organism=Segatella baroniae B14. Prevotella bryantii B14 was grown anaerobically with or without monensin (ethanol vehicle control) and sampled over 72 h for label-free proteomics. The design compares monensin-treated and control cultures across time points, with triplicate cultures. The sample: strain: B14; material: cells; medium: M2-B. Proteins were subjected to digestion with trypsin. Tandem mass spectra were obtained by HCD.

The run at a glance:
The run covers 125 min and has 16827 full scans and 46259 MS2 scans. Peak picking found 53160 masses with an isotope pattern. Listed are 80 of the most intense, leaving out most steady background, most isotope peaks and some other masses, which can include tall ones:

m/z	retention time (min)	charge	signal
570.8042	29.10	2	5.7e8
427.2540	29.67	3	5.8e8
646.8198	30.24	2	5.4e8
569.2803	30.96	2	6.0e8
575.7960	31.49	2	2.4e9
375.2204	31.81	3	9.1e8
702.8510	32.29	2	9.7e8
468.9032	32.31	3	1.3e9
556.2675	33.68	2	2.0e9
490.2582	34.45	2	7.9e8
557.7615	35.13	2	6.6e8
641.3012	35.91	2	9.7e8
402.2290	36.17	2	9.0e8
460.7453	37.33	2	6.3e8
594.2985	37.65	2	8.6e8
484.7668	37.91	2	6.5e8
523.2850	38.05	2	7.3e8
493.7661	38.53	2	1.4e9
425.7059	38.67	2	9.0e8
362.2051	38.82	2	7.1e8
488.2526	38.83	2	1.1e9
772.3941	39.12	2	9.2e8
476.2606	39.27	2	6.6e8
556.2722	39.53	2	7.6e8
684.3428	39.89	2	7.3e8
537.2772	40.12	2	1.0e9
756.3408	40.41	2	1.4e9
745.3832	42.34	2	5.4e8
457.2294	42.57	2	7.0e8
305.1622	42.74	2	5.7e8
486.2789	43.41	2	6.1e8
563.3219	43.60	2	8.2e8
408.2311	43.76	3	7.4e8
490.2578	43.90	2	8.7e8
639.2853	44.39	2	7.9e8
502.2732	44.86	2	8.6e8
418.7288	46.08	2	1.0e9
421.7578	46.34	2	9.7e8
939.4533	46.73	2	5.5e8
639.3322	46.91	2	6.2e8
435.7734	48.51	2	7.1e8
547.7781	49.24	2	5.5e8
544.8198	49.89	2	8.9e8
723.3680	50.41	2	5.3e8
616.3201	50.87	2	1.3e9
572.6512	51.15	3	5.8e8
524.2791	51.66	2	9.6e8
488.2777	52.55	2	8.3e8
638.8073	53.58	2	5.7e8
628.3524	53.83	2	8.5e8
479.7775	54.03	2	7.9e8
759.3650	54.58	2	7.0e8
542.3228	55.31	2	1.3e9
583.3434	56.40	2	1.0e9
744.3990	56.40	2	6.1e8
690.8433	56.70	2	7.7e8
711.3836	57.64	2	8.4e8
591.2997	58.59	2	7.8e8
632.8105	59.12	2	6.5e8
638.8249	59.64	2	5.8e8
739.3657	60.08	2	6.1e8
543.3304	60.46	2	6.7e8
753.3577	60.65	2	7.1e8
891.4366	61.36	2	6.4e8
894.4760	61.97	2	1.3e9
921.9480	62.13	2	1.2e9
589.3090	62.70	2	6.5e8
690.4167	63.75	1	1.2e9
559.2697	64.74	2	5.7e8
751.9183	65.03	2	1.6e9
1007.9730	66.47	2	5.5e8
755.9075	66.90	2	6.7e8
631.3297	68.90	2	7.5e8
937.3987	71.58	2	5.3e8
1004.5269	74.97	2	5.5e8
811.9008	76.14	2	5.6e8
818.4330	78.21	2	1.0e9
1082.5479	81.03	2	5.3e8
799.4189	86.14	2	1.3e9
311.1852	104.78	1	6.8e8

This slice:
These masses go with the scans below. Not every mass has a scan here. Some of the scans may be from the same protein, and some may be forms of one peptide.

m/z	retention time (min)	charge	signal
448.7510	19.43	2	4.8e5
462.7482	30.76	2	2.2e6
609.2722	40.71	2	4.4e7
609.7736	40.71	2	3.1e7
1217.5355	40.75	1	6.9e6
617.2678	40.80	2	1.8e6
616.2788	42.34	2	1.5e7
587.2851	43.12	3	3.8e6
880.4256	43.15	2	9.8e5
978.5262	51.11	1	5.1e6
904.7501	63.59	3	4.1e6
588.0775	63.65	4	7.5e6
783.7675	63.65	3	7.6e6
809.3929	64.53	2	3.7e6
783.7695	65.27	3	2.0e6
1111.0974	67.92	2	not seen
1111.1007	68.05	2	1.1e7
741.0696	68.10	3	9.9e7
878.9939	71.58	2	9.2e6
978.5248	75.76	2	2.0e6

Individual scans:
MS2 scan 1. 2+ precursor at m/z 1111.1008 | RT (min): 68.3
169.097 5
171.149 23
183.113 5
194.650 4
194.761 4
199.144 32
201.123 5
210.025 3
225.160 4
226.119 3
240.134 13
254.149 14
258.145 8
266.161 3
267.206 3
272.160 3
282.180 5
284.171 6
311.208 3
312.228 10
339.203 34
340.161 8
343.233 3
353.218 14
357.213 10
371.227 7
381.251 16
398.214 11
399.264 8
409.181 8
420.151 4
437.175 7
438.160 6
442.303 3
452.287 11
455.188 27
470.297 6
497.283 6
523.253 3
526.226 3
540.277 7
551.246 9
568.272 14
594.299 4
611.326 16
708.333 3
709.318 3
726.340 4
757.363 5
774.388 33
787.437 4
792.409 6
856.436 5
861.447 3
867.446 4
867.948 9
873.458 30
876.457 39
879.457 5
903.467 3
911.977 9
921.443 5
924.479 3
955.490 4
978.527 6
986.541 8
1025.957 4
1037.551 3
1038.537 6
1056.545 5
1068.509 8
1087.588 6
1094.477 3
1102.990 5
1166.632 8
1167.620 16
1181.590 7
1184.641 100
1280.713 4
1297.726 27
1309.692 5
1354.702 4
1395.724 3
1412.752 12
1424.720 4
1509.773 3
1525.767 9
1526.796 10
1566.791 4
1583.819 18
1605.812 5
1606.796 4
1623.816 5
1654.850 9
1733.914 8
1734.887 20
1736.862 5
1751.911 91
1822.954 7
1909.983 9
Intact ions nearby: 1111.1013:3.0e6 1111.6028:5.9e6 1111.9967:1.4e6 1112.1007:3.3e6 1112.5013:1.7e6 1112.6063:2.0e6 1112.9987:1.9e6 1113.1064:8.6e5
Ions assigned: 284.17: y2 +HK; 398.21: y3 +N; 497.28: y4 +V; 611.33: y5 +N; 774.39: y6 +Y; 873.46: y7 +V; 986.54: y8 +I; 1087.59: y9 +T; 1184.64: y10 +P; 1297.73: y11 +L; 1412.75: y12 +D; 1526.80: y13 +N; 1583.82: y14 +G; 792.41: y14^2; 1654.85: y15 +A; 1751.91: y16 +P; 876.46: y16^2; 1822.95: y17 +A; 911.98: y17^2; 1909.98: y18 +S; 955.49: y18^2; 199.14: b2 +VV; 312.23: b3 +I; 399.26: b4 +S; 470.30: b5 +A; 924.48: b10; 266.16: y2-H2O; 594.30: y5-NH3; 757.36: y6-NH3; 856.44: y7-NH3; 1166.63: y10-H2O; 1167.62: y10-NH3; 1395.72: y12-NH3; 1509.77: y13-NH3; 1566.79: y14-NH3; 1734.89: y16-NH3; 867.45: y16-H2O^2; 867.95: y16-NH3^2; 903.47: y17-NH3^2; 381.25: b4-H2O; 452.29: b5-H2O; 171.15: a2; 442.30: a5; 169.10: int(AP); 183.11: int(IS-H2O); 201.12: int(IS); 226.12: int(PAG); 240.13: int(APA); 254.15: int(ISA-H2O); 272.16: int(ISA); 340.16: int(PAGN); 371.23: int(VISA); 455.19: int(PAGND); 568.27: int(PAGNDL)
Hits:
1. VVISAPAGNDLPTIVYNVNHK (0.99)
Source protein: Glyceraldehyde-3-phosphate dehydrogenase (gap, D8DZJ1, Segatella baroniae)

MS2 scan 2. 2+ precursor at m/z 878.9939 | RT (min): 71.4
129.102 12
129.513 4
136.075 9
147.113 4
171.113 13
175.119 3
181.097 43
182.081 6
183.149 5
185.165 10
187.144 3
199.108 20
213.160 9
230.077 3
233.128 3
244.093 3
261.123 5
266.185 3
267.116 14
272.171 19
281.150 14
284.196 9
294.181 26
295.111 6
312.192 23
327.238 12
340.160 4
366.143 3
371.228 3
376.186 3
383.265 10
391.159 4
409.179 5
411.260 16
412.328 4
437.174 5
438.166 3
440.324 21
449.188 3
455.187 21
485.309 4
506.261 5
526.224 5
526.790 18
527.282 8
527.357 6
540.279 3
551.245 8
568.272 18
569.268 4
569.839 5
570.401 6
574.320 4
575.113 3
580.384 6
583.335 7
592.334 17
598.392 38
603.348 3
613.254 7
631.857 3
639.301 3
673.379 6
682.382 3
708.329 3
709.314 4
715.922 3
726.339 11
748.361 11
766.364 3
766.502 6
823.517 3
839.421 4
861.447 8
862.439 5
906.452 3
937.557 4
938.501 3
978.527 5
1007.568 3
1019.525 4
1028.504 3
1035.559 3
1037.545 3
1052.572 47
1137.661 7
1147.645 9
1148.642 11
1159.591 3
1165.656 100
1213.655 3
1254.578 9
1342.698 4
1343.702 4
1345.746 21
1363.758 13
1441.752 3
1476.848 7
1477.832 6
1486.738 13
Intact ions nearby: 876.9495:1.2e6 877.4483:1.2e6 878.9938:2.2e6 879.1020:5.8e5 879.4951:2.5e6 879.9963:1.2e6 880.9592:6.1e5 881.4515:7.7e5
Ions assigned: 182.08: y1 +Y; 281.15: y2 +V; 592.33: y5 +PTI; 1159.59: y11; 327.24: b3 +KVV; 440.32: b4 +I; 527.36: b5 +S; 598.39: b6 +A; 1052.57: b11; 526.79: b11^2; 1165.66: b12 +L; 583.34: b12^2; 631.86: b13^2 +P; 1363.76: b14 +T; 682.38: b14^2; 1476.85: b15 +I; 574.32: y5-H2O; 580.38: b6-H2O; 1147.65: b12-H2O; 1345.75: b14-H2O; 673.38: b14-H2O^2; 412.33: a4; 570.40: a6; 1137.66: a12; 171.11: int(PT-CO); 181.10: int(PT-H2O); 185.17: int(VI-CO); 199.11: int(PT); 213.16: int(VI); 230.08: int(ND); 294.18: int(LPT-H2O); 312.19: int(LPT); 340.16: int(PAGN); 371.23: int(VISA); 411.26: int(PTIV); 455.19: int(PAGND); 568.27: int(PAGNDL); 136.08: Y immonium; 1148.64: b12-H2O 13C
Hits:
1. KVVISAPAGNDLPTIVY (0.99)
Source protein: Glyceraldehyde-3-phosphate dehydrogenase (gap, D8DZJ1, Segatella baroniae)

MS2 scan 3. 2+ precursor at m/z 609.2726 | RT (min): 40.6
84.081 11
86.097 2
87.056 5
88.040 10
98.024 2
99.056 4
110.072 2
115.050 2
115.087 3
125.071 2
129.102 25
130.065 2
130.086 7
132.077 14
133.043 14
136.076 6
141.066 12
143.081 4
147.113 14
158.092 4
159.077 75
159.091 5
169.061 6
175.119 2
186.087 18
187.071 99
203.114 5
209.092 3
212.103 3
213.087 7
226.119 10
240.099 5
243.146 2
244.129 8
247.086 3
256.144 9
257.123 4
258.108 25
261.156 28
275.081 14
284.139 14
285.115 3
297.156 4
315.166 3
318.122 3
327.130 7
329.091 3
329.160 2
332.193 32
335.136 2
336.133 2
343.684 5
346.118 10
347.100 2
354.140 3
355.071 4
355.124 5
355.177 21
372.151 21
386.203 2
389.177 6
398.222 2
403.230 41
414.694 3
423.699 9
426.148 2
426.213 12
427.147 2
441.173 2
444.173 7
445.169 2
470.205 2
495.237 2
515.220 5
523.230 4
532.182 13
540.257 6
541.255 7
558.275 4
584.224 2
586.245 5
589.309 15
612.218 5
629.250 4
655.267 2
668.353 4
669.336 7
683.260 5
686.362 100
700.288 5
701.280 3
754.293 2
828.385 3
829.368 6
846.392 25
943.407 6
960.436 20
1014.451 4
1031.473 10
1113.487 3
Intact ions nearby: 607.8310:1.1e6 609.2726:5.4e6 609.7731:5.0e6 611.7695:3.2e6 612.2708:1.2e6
Ions assigned: 147.11: y1 +K; 261.16: y2 +N; 332.19: y3 +A; 403.23: y4 +A; 589.31: y5 +W; 686.36: y6 +P; 343.68: y6^2; 846.39: y7 +C(cam); 423.70: y7^2; 960.44: y8 +N; 1031.47: y9 +A; 187.07: b2 +DA; 258.11: b3 +A; 372.15: b4 +N; 532.18: b5 +C(cam); 129.10: y1-H2O; 130.09: y1-NH3; 243.15: y2-H2O; 244.13: y2-NH3; 315.17: y3-NH3; 386.20: y4-NH3; 669.34: y6-NH3; 829.37: y7-NH3; 943.41: y8-NH3; 1014.45: y9-NH3; 169.06: b2-H2O; 240.10: b3-H2O; 354.14: b4-H2O; 355.12: b4-NH3; 88.04: a1; 159.08: a2; 115.09: int(AA-CO); 143.08: int(AA); 158.09: int(AN-CO); 186.09: int(AN); 247.09: int(NC(cam)-CO); 256.14: int(PW-CO); 257.12: int(AAN); 275.08: int(NC(cam)); 284.14: int(PW); 329.16: int(WAA); 346.12: int(ANC(cam)); 355.18: int(PWA); 426.21: int(PWAA); 444.17: int(C(cam)PW); 540.26: int(PWAAN); 84.08: K-NH3 immonium; 87.06: N immonium; 133.04: C(cam) immonium; 159.09: W immonium
Hits:
1. DAANC(cam)PWAANK (0.99)
Source protein: Glyceraldehyde-3-phosphate dehydrogenase (gap, D8DZJ1, Segatella baroniae)

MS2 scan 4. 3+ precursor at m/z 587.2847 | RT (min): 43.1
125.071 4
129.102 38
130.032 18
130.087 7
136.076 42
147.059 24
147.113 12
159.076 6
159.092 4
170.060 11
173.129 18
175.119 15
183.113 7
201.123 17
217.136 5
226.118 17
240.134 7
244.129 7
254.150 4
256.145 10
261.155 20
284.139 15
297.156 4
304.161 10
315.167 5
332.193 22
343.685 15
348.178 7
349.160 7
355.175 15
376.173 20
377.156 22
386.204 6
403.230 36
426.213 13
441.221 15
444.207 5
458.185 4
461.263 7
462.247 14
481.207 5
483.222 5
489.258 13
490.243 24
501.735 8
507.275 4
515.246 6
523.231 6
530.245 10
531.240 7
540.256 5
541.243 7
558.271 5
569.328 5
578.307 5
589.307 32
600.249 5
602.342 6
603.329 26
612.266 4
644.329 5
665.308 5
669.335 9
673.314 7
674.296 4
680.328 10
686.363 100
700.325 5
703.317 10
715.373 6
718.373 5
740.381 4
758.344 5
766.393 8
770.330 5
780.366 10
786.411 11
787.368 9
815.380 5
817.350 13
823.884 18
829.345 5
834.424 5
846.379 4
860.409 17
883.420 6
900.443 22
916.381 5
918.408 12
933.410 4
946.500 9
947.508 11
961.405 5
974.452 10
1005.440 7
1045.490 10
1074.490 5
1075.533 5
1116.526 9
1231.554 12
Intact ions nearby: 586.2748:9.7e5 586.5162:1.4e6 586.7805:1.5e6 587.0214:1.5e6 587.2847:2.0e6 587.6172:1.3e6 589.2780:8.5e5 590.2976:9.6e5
Compared with scan 3, the neutral mass is about 542.30 Da heavier. Shared peaks include scan 3's y1, y2, y3, y4, y5, y6 and y6^2. Moved by the same mass: that scan's b5 to 1074.49 (b10 here).
Ions assigned: 147.11: y1 +K; 261.16: y2 +N; 332.19: y3 +A; 403.23: y4 +A; 589.31: y5 +W; 686.36: y6 +P; 343.69: y6^2; 860.41: y7 +C(pam); 974.45: y8 +N; 1045.49: y9 +A; 1116.53: y10 +A; 1231.55: y11 +D; 680.33: y12^2 +K; 780.37: y14^2 +AE; 823.88: y15^2 +S; 201.12: b2 +IS; 644.33: b6; 900.44: b9 +AAN; 1074.49: b10 +C(pam); 129.10: y1-H2O; 130.09: y1-NH3; 244.13: y2-NH3; 315.17: y3-NH3; 386.20: y4-NH3; 669.34: y6-NH3; 183.11: b2-H2O; 254.15: b3-H2O; 256.15: b5-H2O^2; 883.42: b9-NH3; 173.13: a2; 159.08: int(SA); 284.14: int(PW); 355.18: int(PWA); 426.21: int(PWAA); 444.21: int(AEKD); 458.19: int(C(pam)PW); 540.26: int(PWAAN); 159.09: W immonium
Hits:
1. ISAEKDAANC(pam)PWAANK (0.90)
Source protein: Glyceraldehyde-3-phosphate dehydrogenase (gap, D8DZJ1, Segatella baroniae)

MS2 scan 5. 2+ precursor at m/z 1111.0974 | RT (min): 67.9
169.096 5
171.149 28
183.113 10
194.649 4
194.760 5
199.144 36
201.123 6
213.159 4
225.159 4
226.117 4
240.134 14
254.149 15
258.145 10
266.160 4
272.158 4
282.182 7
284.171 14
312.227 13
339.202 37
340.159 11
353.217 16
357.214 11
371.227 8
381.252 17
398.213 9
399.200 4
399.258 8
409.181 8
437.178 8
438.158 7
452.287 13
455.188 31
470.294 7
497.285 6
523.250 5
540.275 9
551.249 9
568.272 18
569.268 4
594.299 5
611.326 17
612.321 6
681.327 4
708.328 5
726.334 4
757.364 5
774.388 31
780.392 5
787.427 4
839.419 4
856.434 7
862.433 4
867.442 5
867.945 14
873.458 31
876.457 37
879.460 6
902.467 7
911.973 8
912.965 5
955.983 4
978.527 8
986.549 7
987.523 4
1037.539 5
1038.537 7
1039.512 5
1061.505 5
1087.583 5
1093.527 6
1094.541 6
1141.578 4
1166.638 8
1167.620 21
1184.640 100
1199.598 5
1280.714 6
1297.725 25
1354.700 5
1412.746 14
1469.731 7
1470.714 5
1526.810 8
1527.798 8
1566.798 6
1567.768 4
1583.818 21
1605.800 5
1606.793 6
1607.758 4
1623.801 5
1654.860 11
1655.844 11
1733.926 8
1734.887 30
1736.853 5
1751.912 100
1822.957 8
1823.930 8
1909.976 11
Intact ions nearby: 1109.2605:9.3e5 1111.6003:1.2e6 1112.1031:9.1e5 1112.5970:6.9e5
Same precursor as scan 1 and at about the same time. Shared peaks include that scan's y13, y14, y15, y16, y16^2, y17, y17^2 and y18.
Ions assigned: 284.17: y2 +HK; 398.21: y3 +N; 497.29: y4 +V; 611.33: y5 +N; 774.39: y6 +Y; 873.46: y7 +V; 986.55: y8 +I; 1087.58: y9 +T; 1184.64: y10 +P; 1297.73: y11 +L; 1412.75: y12 +D; 1526.81: y13 +N; 1583.82: y14 +G; 1654.86: y15 +A; 1751.91: y16 +P; 876.46: y16^2; 1822.96: y17 +A; 911.97: y17^2; 1909.98: y18 +S; 199.14: b2 +VV; 312.23: b3 +I; 399.26: b4 +S; 470.29: b5 +A; 266.16: y2-H2O; 594.30: y5-NH3; 757.36: y6-NH3; 856.43: y7-NH3; 1166.64: y10-H2O; 1167.62: y10-NH3; 1280.71: y11-NH3; 1566.80: y14-NH3; 1733.93: y16-H2O; 1734.89: y16-NH3; 867.44: y16-H2O^2; 867.95: y16-NH3^2; 381.25: b4-H2O; 452.29: b5-H2O; 171.15: a2; 169.10: int(AP); 183.11: int(IS-H2O); 201.12: int(IS); 213.16: int(VI); 226.12: int(PAG); 240.13: int(APA); 254.15: int(ISA-H2O); 272.16: int(ISA); 340.16: int(PAGN); 371.23: int(VISA); 455.19: int(PAGND); 568.27: int(PAGNDL)
Hits:
1. VVISAPAGNDLPTIVYNVNHK (0.99)
Source protein: Glyceraldehyde-3-phosphate dehydrogenase (gap, D8DZJ1, Segatella baroniae)

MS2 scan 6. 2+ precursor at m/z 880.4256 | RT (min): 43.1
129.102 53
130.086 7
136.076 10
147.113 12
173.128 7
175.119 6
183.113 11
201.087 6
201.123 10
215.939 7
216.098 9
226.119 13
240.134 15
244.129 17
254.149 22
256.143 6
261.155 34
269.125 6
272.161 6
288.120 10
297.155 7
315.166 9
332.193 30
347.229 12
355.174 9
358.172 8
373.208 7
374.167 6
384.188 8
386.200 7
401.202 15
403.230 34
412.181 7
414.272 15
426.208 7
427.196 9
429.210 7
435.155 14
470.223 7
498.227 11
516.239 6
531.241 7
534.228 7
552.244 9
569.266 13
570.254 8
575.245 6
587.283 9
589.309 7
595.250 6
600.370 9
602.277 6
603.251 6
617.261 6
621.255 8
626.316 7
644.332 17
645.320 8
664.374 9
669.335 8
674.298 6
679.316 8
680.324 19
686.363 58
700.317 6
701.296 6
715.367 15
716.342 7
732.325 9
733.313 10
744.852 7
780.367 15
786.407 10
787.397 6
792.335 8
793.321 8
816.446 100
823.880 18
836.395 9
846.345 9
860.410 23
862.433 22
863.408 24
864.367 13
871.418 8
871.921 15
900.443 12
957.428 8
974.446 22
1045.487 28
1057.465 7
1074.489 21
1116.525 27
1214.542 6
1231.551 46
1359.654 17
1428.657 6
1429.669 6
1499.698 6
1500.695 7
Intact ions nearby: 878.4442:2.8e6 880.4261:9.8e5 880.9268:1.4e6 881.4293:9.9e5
Same neutral mass as scan 4, in a different charge state and at about the same time. Shared peaks include scan 4's y7, y8, y9, y10, y11, y12^2, y14^2 and y15^2.
Ions assigned: 147.11: y1 +K; 261.16: y2 +N; 332.19: y3 +A; 403.23: y4 +A; 589.31: y5 +W; 686.36: y6 +P; 860.41: y7 +C(pam); 974.45: y8 +N; 1045.49: y9 +A; 1116.53: y10 +A; 1231.55: y11 +D; 1359.65: y12 +K; 680.32: y12^2; 744.85: y13^2 +E; 780.37: y14^2 +A; 823.88: y15^2 +S; 201.12: b2 +IS; 272.16: b3 +A; 401.20: b4 +E; 644.33: b6 +KD; 715.37: b7 +A; 786.41: b8 +A; 900.44: b9 +N; 1074.49: b10 +C(pam); 679.32: b12^2 +PW; 1428.66: b13 +A; 1499.70: b14 +A; 129.10: y1-H2O; 130.09: y1-NH3; 244.13: y2-NH3; 315.17: y3-NH3; 386.20: y4-NH3; 669.34: y6-NH3; 957.43: y8-NH3; 183.11: b2-H2O; 254.15: b3-H2O; 626.32: b6-H2O; 1057.47: b10-NH3; 173.13: a2; 373.21: a4; 871.42: parent-H2O^2; 871.92: parent-NH3^2; 201.09: int(AE); 288.12: int(SAE); 355.17: int(PWA); 1429.67: b13 13C; 1500.70: b14 13C
Hits:
1. ISAEKDAANC(pam)PWAANK (0.90)
Source protein: Glyceraldehyde-3-phosphate dehydrogenase (gap, D8DZJ1, Segatella baroniae)

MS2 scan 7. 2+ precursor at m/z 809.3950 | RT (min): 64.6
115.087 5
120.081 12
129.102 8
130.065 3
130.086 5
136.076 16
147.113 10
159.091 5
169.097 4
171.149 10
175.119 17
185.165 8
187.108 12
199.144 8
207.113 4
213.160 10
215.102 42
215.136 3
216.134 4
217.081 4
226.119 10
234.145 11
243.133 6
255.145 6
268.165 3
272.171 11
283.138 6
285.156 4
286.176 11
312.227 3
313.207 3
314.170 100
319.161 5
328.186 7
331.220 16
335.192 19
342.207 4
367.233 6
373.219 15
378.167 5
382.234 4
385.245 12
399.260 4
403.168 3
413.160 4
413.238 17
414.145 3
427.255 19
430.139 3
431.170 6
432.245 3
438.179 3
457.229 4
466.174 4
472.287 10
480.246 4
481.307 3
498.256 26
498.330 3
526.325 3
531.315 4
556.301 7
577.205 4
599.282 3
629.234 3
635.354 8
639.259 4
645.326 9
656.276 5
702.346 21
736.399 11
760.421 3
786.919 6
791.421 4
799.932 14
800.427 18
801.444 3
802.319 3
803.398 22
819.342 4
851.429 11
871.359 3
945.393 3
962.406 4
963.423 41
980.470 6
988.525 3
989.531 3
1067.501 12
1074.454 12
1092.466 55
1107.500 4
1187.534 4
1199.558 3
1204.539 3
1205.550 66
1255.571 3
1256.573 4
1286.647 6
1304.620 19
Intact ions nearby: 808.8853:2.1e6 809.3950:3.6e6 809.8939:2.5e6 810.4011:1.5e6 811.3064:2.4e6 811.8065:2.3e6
Ions assigned: 147.11: y1 +K; 234.15: y2 +S; 335.19: y3 +T; 498.26: y4 +Y; 645.33: y5 +F; 702.35: y6 +G; 803.40: y7 +T; 963.42: y8 +C(cam); 1092.47: y9 +E; 1205.55: y10 +L; 1304.62: y11 +V; 215.10: b2 +VD; 314.17: b3 +V; 413.24: b4 +V; 526.33: b5 +L; 129.10: y1-H2O; 130.09: y1-NH3; 216.13: y2-H2O; 480.25: y4-H2O; 1074.45: y9-H2O; 1187.53: y10-H2O; 187.11: a2; 286.18: a3; 385.25: a4; 498.33: a5; 171.15: int(VV-CO); 185.17: int(VL-CO); 199.14: int(VV); 213.16: int(VL); 243.13: int(LE); 312.23: int(VVL); 403.17: int(LEC(cam)); 427.26: int(DVVL); 466.17: int(C(cam)TGF); 120.08: F immonium; 136.08: Y immonium
Hits:
1. VDVVLEC(cam)TGFYTSK (0.99)
Source protein: Glyceraldehyde-3-phosphate dehydrogenase (gap, D8DZJ1, Segatella baroniae)

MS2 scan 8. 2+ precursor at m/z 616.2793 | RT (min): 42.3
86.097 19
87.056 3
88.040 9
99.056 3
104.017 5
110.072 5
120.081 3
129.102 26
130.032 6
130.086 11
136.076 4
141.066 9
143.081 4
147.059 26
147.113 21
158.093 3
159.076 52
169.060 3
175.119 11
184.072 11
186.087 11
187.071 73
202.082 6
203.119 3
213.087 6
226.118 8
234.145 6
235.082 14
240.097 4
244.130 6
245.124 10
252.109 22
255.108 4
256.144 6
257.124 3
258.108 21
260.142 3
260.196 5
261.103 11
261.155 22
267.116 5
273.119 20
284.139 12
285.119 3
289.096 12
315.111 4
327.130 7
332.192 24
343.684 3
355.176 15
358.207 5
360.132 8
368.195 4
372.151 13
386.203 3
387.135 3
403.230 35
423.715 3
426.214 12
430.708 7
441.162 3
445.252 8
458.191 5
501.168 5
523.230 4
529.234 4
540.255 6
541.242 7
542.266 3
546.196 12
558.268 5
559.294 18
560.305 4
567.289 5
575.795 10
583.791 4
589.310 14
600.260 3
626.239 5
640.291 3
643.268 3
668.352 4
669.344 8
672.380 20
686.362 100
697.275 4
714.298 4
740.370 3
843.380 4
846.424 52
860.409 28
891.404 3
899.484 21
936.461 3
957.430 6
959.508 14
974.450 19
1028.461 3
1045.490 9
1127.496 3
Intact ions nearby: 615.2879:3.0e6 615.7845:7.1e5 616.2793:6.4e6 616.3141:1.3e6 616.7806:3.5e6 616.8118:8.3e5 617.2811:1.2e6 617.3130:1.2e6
Compared with scan 3, this peptide measures about 14.01 Da heavier. Shared peaks include scan 3's b4, y1, y2, y3, y4, y5, y6 and y6^2. Moved by the same mass, divided by the ion's charge: scan 3's b5 to 546.20, y7 to 860.41, y7^2 to 430.71, y8 to 974.45, y9 to 1045.49.
Ions assigned: 147.11: y1 +K; 261.16: y2 +N; 332.19: y3 +A; 403.23: y4 +A; 589.31: y5 +W; 686.36: y6 +P; 343.68: y6^2; 860.41: y7 +C(pam); 430.71: y7^2; 974.45: y8 +N; 1045.49: y9 +A; 187.07: b2 +DA; 258.11: b3 +A; 372.15: b4 +N; 546.20: b5 +C(pam); 129.10: y1-H2O; 130.09: y1-NH3; 244.13: y2-NH3; 386.20: y4-NH3; 843.38: y7-NH3; 957.43: y8-NH3; 1028.46: y9-NH3; 169.06: b2-H2O; 240.10: b3-H2O; 88.04: a1; 159.08: a2; 143.08: int(AA); 158.09: int(AN-CO); 186.09: int(AN); 256.14: int(PW-CO); 257.12: int(AAN); 261.10: int(NC(pam)-CO); 284.14: int(PW); 289.10: int(NC(pam)); 355.18: int(PWA); 360.13: int(ANC(pam)); 426.21: int(PWAA); 540.26: int(PWAAN); 87.06: N immonium
Hits:
1. DAANC(pam)PWAANK (0.90)
Source protein: Glyceraldehyde-3-phosphate dehydrogenase (gap, D8DZJ1, Segatella baroniae)

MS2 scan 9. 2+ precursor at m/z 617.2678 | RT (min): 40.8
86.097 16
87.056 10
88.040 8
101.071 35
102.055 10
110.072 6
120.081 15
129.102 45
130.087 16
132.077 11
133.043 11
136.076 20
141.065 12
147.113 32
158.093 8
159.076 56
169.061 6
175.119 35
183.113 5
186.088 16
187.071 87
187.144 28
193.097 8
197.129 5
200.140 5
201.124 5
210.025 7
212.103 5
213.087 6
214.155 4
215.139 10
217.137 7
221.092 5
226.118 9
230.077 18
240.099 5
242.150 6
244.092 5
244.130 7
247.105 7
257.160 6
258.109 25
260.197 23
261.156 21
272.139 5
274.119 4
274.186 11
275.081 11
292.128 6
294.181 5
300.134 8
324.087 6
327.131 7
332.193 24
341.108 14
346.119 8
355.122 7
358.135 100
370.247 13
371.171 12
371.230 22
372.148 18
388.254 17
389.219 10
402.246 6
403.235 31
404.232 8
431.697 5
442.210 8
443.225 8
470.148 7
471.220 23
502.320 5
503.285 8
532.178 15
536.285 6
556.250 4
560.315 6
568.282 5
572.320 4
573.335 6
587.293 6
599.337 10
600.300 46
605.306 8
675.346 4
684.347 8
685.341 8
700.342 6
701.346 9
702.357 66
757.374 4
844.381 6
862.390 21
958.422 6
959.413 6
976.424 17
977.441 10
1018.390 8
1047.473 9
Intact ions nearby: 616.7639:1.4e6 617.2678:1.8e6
Relative to scan 3, this peptide measures about 15.99 Da heavier. Shared peaks include scan 3's b2, b3, b4, b5, y1, y2, y3 and y4. Shifted by that mass, divided by the ion's charge: scan 3's y5 to 605.31, y6 to 702.36, y7 to 862.39, y7^2 to 431.70, y8 to 976.42.
Ions assigned: 147.11: y1 +K; 261.16: y2 +N; 332.19: y3 +A; 403.24: y4 +A; 605.31: y5 +W(ox); 702.36: y6 +P; 862.39: y7 +C(cam); 431.70: y7^2; 976.42: y8 +N; 1047.47: y9 +A; 187.07: b2 +DA; 258.11: b3 +A; 372.15: b4 +N; 532.18: b5 +C(cam); 129.10: y1-H2O; 130.09: y1-NH3; 244.13: y2-NH3; 959.41: y8-NH3; 169.06: b2-H2O; 240.10: b3-H2O; 355.12: b4-NH3; 88.04: a1; 159.08: a2; 346.12: int(ANC(cam)); 371.17: int(PW(ox)A); 442.21: int(PW(ox)AA); 556.25: int(PW(ox)AAN); 87.06: N immonium; 133.04: C(cam) immonium
Hits:
1. DAANC(cam)PW(ox)AANK (0.75)
Source protein: Glyceraldehyde-3-phosphate dehydrogenase (gap, D8DZJ1, Segatella baroniae), if the peptide is right

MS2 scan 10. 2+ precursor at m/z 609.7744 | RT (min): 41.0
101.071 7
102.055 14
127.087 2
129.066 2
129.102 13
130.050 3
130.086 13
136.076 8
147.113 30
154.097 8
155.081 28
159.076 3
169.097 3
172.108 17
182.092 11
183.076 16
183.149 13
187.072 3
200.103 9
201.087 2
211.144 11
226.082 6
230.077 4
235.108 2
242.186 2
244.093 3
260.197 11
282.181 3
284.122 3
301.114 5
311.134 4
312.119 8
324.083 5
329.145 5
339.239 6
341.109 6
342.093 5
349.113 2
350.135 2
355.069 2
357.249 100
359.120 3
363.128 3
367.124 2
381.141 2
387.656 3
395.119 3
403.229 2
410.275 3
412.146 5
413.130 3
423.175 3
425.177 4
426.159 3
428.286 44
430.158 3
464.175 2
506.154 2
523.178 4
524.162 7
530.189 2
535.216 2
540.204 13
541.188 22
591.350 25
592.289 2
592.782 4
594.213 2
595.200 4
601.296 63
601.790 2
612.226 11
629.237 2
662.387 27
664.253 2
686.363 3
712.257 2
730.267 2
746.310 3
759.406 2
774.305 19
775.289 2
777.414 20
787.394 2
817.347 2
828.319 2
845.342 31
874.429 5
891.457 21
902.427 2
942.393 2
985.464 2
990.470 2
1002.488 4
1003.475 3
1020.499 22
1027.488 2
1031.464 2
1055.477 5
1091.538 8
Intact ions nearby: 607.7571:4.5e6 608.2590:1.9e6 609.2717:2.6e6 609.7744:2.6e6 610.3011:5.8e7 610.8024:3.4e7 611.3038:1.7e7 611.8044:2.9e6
Ions assigned: no assignments
Hits: no confident match

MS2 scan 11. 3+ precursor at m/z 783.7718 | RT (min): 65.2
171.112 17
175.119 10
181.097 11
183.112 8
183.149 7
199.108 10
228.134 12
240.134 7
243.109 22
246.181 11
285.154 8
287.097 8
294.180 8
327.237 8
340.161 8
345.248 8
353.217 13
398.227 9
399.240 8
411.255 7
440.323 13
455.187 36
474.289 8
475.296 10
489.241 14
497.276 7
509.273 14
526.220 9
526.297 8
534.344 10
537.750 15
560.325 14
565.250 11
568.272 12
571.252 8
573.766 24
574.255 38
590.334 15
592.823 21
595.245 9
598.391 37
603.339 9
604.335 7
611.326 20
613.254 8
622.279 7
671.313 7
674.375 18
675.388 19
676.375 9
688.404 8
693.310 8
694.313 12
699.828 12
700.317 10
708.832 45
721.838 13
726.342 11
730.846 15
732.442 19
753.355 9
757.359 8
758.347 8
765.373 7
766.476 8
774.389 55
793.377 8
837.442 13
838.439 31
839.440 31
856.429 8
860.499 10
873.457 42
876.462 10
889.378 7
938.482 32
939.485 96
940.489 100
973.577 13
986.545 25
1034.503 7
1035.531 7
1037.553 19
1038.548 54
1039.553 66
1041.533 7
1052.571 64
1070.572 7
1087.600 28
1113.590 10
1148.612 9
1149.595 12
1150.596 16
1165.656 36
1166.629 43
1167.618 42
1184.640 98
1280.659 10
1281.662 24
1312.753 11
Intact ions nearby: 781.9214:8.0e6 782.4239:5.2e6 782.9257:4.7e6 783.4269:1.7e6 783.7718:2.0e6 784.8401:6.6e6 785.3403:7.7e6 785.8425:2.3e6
Relative to scan 1, the neutral mass is about 128.11 Da heavier. Recurring here: scan 1's y5, y6, y7, y8, y10 and y16^2. Shifted by that mass: that scan's b5 to 598.39 (b6 here), b10 to 1052.57 (b11 here).
Ions assigned: 611.33: y5; 774.39: y6 +Y; 873.46: y7 +V; 986.55: y8 +I; 1184.64: y10 +PT; 592.82: y10^2; 876.46: y16^2; 327.24: b3 +KVV; 440.32: b4 +I; 598.39: b6 +SA; 766.48: b8 +PA; 1052.57: b11 +GND; 1165.66: b12 +L; 757.36: y6-NH3; 856.43: y7-NH3; 1070.57: y9-NH3; 1166.63: y10-H2O; 1167.62: y10-NH3; 240.13: int(APA); 243.11: int(AGN); 287.10: int(GND); 340.16: int(PAGN); 455.19: int(PAGND); 568.27: int(PAGNDL)
Hits:
1. KVVISAPAGNDLPTIVYNVNHK (0.99)
Source protein: Glyceraldehyde-3-phosphate dehydrogenase (gap, D8DZJ1, Segatella baroniae)

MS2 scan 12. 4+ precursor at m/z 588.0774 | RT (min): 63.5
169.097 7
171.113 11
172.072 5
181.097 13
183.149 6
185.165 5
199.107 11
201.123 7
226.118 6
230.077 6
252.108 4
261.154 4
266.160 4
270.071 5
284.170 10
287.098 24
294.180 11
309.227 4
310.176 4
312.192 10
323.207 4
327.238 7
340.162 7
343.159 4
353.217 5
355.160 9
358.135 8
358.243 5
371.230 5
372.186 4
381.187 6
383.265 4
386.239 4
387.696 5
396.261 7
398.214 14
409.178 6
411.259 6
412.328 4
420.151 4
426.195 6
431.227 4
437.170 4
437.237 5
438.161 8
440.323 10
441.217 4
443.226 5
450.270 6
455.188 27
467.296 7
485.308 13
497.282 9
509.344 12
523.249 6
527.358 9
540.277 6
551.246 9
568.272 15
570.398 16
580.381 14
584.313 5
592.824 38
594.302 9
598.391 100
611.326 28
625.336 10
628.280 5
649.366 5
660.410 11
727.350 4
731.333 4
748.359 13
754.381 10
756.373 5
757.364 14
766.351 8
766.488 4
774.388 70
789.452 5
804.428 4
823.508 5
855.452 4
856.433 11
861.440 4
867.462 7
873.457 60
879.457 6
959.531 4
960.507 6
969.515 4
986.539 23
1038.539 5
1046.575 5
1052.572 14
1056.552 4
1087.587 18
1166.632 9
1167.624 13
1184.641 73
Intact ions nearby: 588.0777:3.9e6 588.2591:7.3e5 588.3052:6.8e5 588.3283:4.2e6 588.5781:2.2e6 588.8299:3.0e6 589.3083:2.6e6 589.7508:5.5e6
Same neutral mass as scan 11, in a different charge state, but 2 min earlier. The peaks in common include that scan's b8, b11, y5, y6, y7, y8, y10 and y10^2.
Ions assigned: 284.17: y2 +HK; 398.21: y3 +N; 497.28: y4 +V; 611.33: y5 +N; 774.39: y6 +Y; 387.70: y6^2; 873.46: y7 +V; 986.54: y8 +I; 1087.59: y9 +T; 1184.64: y10 +P; 592.82: y10^2; 649.37: y11^2 +L; 327.24: b3 +KVV; 440.32: b4 +I; 527.36: b5 +S; 598.39: b6 +A; 766.49: b8 +PA; 823.51: b9 +G; 1052.57: b11 +ND; 266.16: y2-H2O; 381.19: y3-NH3; 594.30: y5-NH3; 757.36: y6-NH3; 856.43: y7-NH3; 969.52: y8-NH3; 1166.63: y10-H2O; 1167.62: y10-NH3; 584.31: y10-NH3^2; 309.23: b3-H2O; 509.34: b5-H2O; 580.38: b6-H2O; 412.33: a4; 570.40: a6; 169.10: int(AP); 171.11: int(PT-CO); 172.07: int(GN); 181.10: int(PT-H2O); 199.11: int(PT); 201.12: int(IS); 226.12: int(PAG); 230.08: int(ND); 252.11: int(NH); 287.10: int(GND); 294.18: int(LPT-H2O); 312.19: int(LPT); 340.16: int(PAGN); 343.16: int(NDL); 358.14: int(AGND); 371.23: int(VISA); 411.26: int(PTIV); 455.19: int(PAGND); 568.27: int(PAGNDL)
Hits:
1. KVVISAPAGNDLPTIVYNVNHK (0.99)
Source protein: Glyceraldehyde-3-phosphate dehydrogenase (gap, D8DZJ1, Segatella baroniae)

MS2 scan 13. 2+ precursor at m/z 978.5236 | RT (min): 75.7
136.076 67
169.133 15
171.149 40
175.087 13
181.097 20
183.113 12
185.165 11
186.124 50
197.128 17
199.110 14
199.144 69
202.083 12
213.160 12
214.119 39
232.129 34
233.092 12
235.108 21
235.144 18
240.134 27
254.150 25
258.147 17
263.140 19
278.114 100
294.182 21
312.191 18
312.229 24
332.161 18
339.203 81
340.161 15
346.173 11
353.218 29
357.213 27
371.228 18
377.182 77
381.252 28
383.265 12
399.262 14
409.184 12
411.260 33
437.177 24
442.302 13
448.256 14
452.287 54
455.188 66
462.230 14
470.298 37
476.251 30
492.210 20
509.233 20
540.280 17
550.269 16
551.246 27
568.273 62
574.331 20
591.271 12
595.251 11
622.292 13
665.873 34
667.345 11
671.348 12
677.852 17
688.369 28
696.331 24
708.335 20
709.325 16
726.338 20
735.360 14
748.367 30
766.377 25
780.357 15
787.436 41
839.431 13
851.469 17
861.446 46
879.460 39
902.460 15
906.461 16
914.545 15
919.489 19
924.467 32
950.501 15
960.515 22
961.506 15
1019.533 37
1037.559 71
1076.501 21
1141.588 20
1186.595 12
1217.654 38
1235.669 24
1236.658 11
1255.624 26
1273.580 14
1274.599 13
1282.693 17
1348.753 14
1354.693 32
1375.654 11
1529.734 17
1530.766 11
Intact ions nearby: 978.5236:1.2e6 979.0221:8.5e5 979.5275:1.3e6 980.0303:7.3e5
Relative to scan 5, the neutral mass is about 265.15 Da lighter. Recurring here: that scan's b2, b3, b4 and b5. Moved by the same mass: that scan's y5 to 346.17 (y3 here), y6 to 509.23 (y4 here), y10 to 919.49 (y8 here).
Ions assigned: 232.13: y2 +VN; 346.17: y3 +N; 509.23: y4 +Y; 919.49: y8; 199.14: b2 +VV; 312.23: b3 +I; 399.26: b4 +S; 470.30: b5 +A; 924.47: b10; 1037.56: b11 +L; 1235.67: b13 +PT; 1348.75: b14 +I; 214.12: y2-H2O; 492.21: y4-NH3; 591.27: y5-NH3; 902.46: y8-NH3; 381.25: b4-H2O; 452.29: b5-H2O; 906.46: b10-H2O; 1019.53: b11-H2O; 1217.65: b13-H2O; 171.15: a2; 442.30: a5; 240.13: int(APA); 294.18: int(LPT-H2O); 312.19: int(LPT); 340.16: int(PAGN); 371.23: int(VISA); 377.18: int(VYN); 411.26: int(PTIV); 455.19: int(PAGND); 476.25: int(VYNV); 568.27: int(PAGNDL); 688.37: int(PTIVYN); 136.08: Y immonium
Hits:
1. VVISAPAGNDLPTIVYNVN (0.99)
Source protein: Glyceraldehyde-3-phosphate dehydrogenase (gap, D8DZJ1, Segatella baroniae)

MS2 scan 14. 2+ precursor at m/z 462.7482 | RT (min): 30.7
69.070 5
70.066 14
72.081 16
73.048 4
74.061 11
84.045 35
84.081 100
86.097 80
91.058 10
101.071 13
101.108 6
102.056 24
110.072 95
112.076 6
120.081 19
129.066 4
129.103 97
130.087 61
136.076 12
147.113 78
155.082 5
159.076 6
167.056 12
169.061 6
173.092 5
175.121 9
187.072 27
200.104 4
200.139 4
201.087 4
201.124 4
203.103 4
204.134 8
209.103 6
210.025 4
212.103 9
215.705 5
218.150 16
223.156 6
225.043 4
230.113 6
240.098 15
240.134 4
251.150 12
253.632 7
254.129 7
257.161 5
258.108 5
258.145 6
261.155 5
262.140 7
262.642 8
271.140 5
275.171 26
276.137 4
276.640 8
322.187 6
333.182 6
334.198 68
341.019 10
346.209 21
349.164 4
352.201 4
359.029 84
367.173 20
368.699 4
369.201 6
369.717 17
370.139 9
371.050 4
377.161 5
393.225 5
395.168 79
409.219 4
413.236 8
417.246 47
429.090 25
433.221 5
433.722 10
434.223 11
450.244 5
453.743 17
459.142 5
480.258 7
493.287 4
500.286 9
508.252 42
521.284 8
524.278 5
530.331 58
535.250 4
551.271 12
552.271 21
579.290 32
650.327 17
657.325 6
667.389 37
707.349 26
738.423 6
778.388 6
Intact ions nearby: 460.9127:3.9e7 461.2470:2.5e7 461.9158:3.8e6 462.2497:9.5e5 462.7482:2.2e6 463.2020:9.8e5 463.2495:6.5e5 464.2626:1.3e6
Ions assigned: 147.11: y1 +K; 218.15: y2 +A; 275.17: y3 +G; 346.21: y4 +A; 417.25: y5 +A; 530.33: y6 +L; 667.39: y7 +H; 334.20: y7^2; 738.42: y8 +A; 369.72: y8^2; 413.24: y9^2 +S; 187.07: b2 +(fo)-AS; 258.11: b3 +A; 395.17: b4 +H; 508.25: b5 +L; 579.29: b6 +A; 650.33: b7 +A; 707.35: b8 +G; 778.39: b9 +A; 129.10: y1-H2O; 130.09: y1-NH3; 200.14: y2-H2O; 201.12: y2-NH3; 257.16: y3-H2O; 258.15: y3-NH3; 169.06: b2-H2O; 240.10: b3-H2O; 377.16: b4-H2O; 159.08: a2; 230.11: a3; 367.17: a4; 480.26: a5; 453.74: parent-H2O^2; 101.07: int(AG-CO); 129.07: int(AG); 200.10: int(AAG); 209.10: int(AH); 223.16: int(HL-CO); 251.15: int(HL); 271.14: int(AAGA); 322.19: int(AHL); 393.23: int(AHLA); 409.22: int(SAHL); 84.08: K-NH3 immonium; 86.10: L/I immonium; 101.11: K immonium; 110.07: H immonium
Hits:
1. (fo)-ASAHLAAGAK (0.80)
2. AS(fo)AHLAAGAK (0.10)
Source protein: Glyceraldehyde-3-phosphate dehydrogenase (gap, D8DZJ1, Segatella baroniae)

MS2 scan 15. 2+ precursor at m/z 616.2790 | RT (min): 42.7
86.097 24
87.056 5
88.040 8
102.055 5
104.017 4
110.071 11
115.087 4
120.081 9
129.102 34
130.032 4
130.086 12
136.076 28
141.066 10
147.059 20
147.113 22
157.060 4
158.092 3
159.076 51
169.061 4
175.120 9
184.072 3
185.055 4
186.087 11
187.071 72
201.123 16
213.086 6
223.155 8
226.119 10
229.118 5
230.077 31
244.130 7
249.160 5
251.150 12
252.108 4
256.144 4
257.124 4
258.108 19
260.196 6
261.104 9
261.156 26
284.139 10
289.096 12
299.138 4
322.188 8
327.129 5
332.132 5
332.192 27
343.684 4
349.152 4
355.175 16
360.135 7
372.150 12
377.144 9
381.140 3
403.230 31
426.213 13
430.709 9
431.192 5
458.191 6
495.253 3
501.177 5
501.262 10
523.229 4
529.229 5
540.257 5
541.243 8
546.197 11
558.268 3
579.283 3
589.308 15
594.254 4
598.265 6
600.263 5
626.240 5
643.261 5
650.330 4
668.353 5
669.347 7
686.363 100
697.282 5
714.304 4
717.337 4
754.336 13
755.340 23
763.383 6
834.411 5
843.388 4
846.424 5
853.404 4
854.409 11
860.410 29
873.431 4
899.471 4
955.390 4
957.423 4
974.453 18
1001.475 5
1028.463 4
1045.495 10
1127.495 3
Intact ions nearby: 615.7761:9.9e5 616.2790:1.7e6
The same precursor as scan 8 and at about the same time. Shared peaks include scan 8's y4, y5, y6, y6^2, y7, y7^2, y8 and y9.
Ions assigned: 147.11: y1 +K; 261.16: y2 +N; 332.19: y3 +A; 403.23: y4 +A; 589.31: y5 +W; 686.36: y6 +P; 343.68: y6^2; 860.41: y7 +C(pam); 430.71: y7^2; 974.45: y8 +N; 1045.50: y9 +A; 187.07: b2 +DA; 258.11: b3 +A; 372.15: b4 +N; 546.20: b5 +C(pam); 129.10: y1-H2O; 130.09: y1-NH3; 244.13: y2-NH3; 843.39: y7-NH3; 957.42: y8-NH3; 1028.46: y9-NH3; 169.06: b2-H2O; 88.04: a1; 159.08: a2; 158.09: int(AN-CO); 186.09: int(AN); 256.14: int(PW-CO); 257.12: int(AAN); 261.10: int(NC(pam)-CO); 284.14: int(PW); 289.10: int(NC(pam)); 355.18: int(PWA); 360.14: int(ANC(pam)); 426.21: int(PWAA); 540.26: int(PWAAN); 87.06: N immonium
Hits:
1. DAANC(pam)PWAANK (0.90)
Source protein: Glyceraldehyde-3-phosphate dehydrogenase (gap, D8DZJ1, Segatella baroniae)

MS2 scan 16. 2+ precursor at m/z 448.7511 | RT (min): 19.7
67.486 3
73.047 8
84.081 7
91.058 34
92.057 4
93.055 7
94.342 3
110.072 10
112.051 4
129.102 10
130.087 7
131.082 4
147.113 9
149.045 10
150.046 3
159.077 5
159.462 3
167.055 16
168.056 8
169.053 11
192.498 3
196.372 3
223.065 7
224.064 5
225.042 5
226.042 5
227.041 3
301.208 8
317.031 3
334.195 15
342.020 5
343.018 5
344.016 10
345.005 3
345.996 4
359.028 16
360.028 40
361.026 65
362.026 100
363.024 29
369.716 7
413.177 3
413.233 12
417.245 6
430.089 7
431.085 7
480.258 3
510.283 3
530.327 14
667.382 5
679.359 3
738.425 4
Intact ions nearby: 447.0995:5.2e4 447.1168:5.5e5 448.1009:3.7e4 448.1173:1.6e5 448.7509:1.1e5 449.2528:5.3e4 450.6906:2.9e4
Ions assigned: 147.11: y1 +K; 417.25: y5; 530.33: y6 +L; 667.38: y7 +H; 334.20: y7^2; 738.43: y8 +A; 369.72: y8^2; 413.23: y9^2 +S; 159.08: b2 +AS; 480.26: b5 +AHL; 679.36: b8 +AAG; 129.10: y1-H2O; 130.09: y1-NH3; 131.08: a2; 84.08: K-NH3 immonium; 110.07: H immonium
Hits:
1. ASAHLAAGAK (0.99)
Source protein: Glyceraldehyde-3-phosphate dehydrogenase (gap, D8DZJ1, Segatella baroniae)

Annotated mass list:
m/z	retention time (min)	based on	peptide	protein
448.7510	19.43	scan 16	ASAHLAAGAK	gap
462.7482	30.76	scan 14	(fo)-ASAHLAAGAK (site uncertain)	gap
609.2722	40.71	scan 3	DAANC(cam)PWAANK	gap
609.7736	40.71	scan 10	no label	-
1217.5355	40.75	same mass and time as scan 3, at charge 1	DAANC(cam)PWAANK	gap
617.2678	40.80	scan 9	DAANC(cam)PW(ox)AANK (uncertain)	gap, if the peptide is right
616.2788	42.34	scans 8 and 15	DAANC(pam)PWAANK	gap
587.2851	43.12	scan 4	ISAEKDAANC(pam)PWAANK	gap
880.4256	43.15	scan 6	ISAEKDAANC(pam)PWAANK	gap
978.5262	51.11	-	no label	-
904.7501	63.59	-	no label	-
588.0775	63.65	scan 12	KVVISAPAGNDLPTIVYNVNHK	gap
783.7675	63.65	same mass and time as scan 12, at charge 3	KVVISAPAGNDLPTIVYNVNHK	gap
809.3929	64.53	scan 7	VDVVLEC(cam)TGFYTSK	gap
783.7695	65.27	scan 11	KVVISAPAGNDLPTIVYNVNHK	gap
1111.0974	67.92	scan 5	VVISAPAGNDLPTIVYNVNHK	gap
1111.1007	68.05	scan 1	VVISAPAGNDLPTIVYNVNHK	gap
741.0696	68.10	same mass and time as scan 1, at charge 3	VVISAPAGNDLPTIVYNVNHK	gap
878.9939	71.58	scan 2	KVVISAPAGNDLPTIVY	gap
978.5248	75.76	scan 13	VVISAPAGNDLPTIVYNVN	gap

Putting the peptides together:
- Scans 1, 2, 3, 4, 5, 6, 7, 8, 11, 12, 13, 14, 15 and 16: 8 peptides of Glyceraldehyde-3-phosphate dehydrogenase (gap, D8DZJ1, Segatella baroniae). These scans cover residues 80-109 and 112-143 of its 342 residues. Scan 9 may belong here too.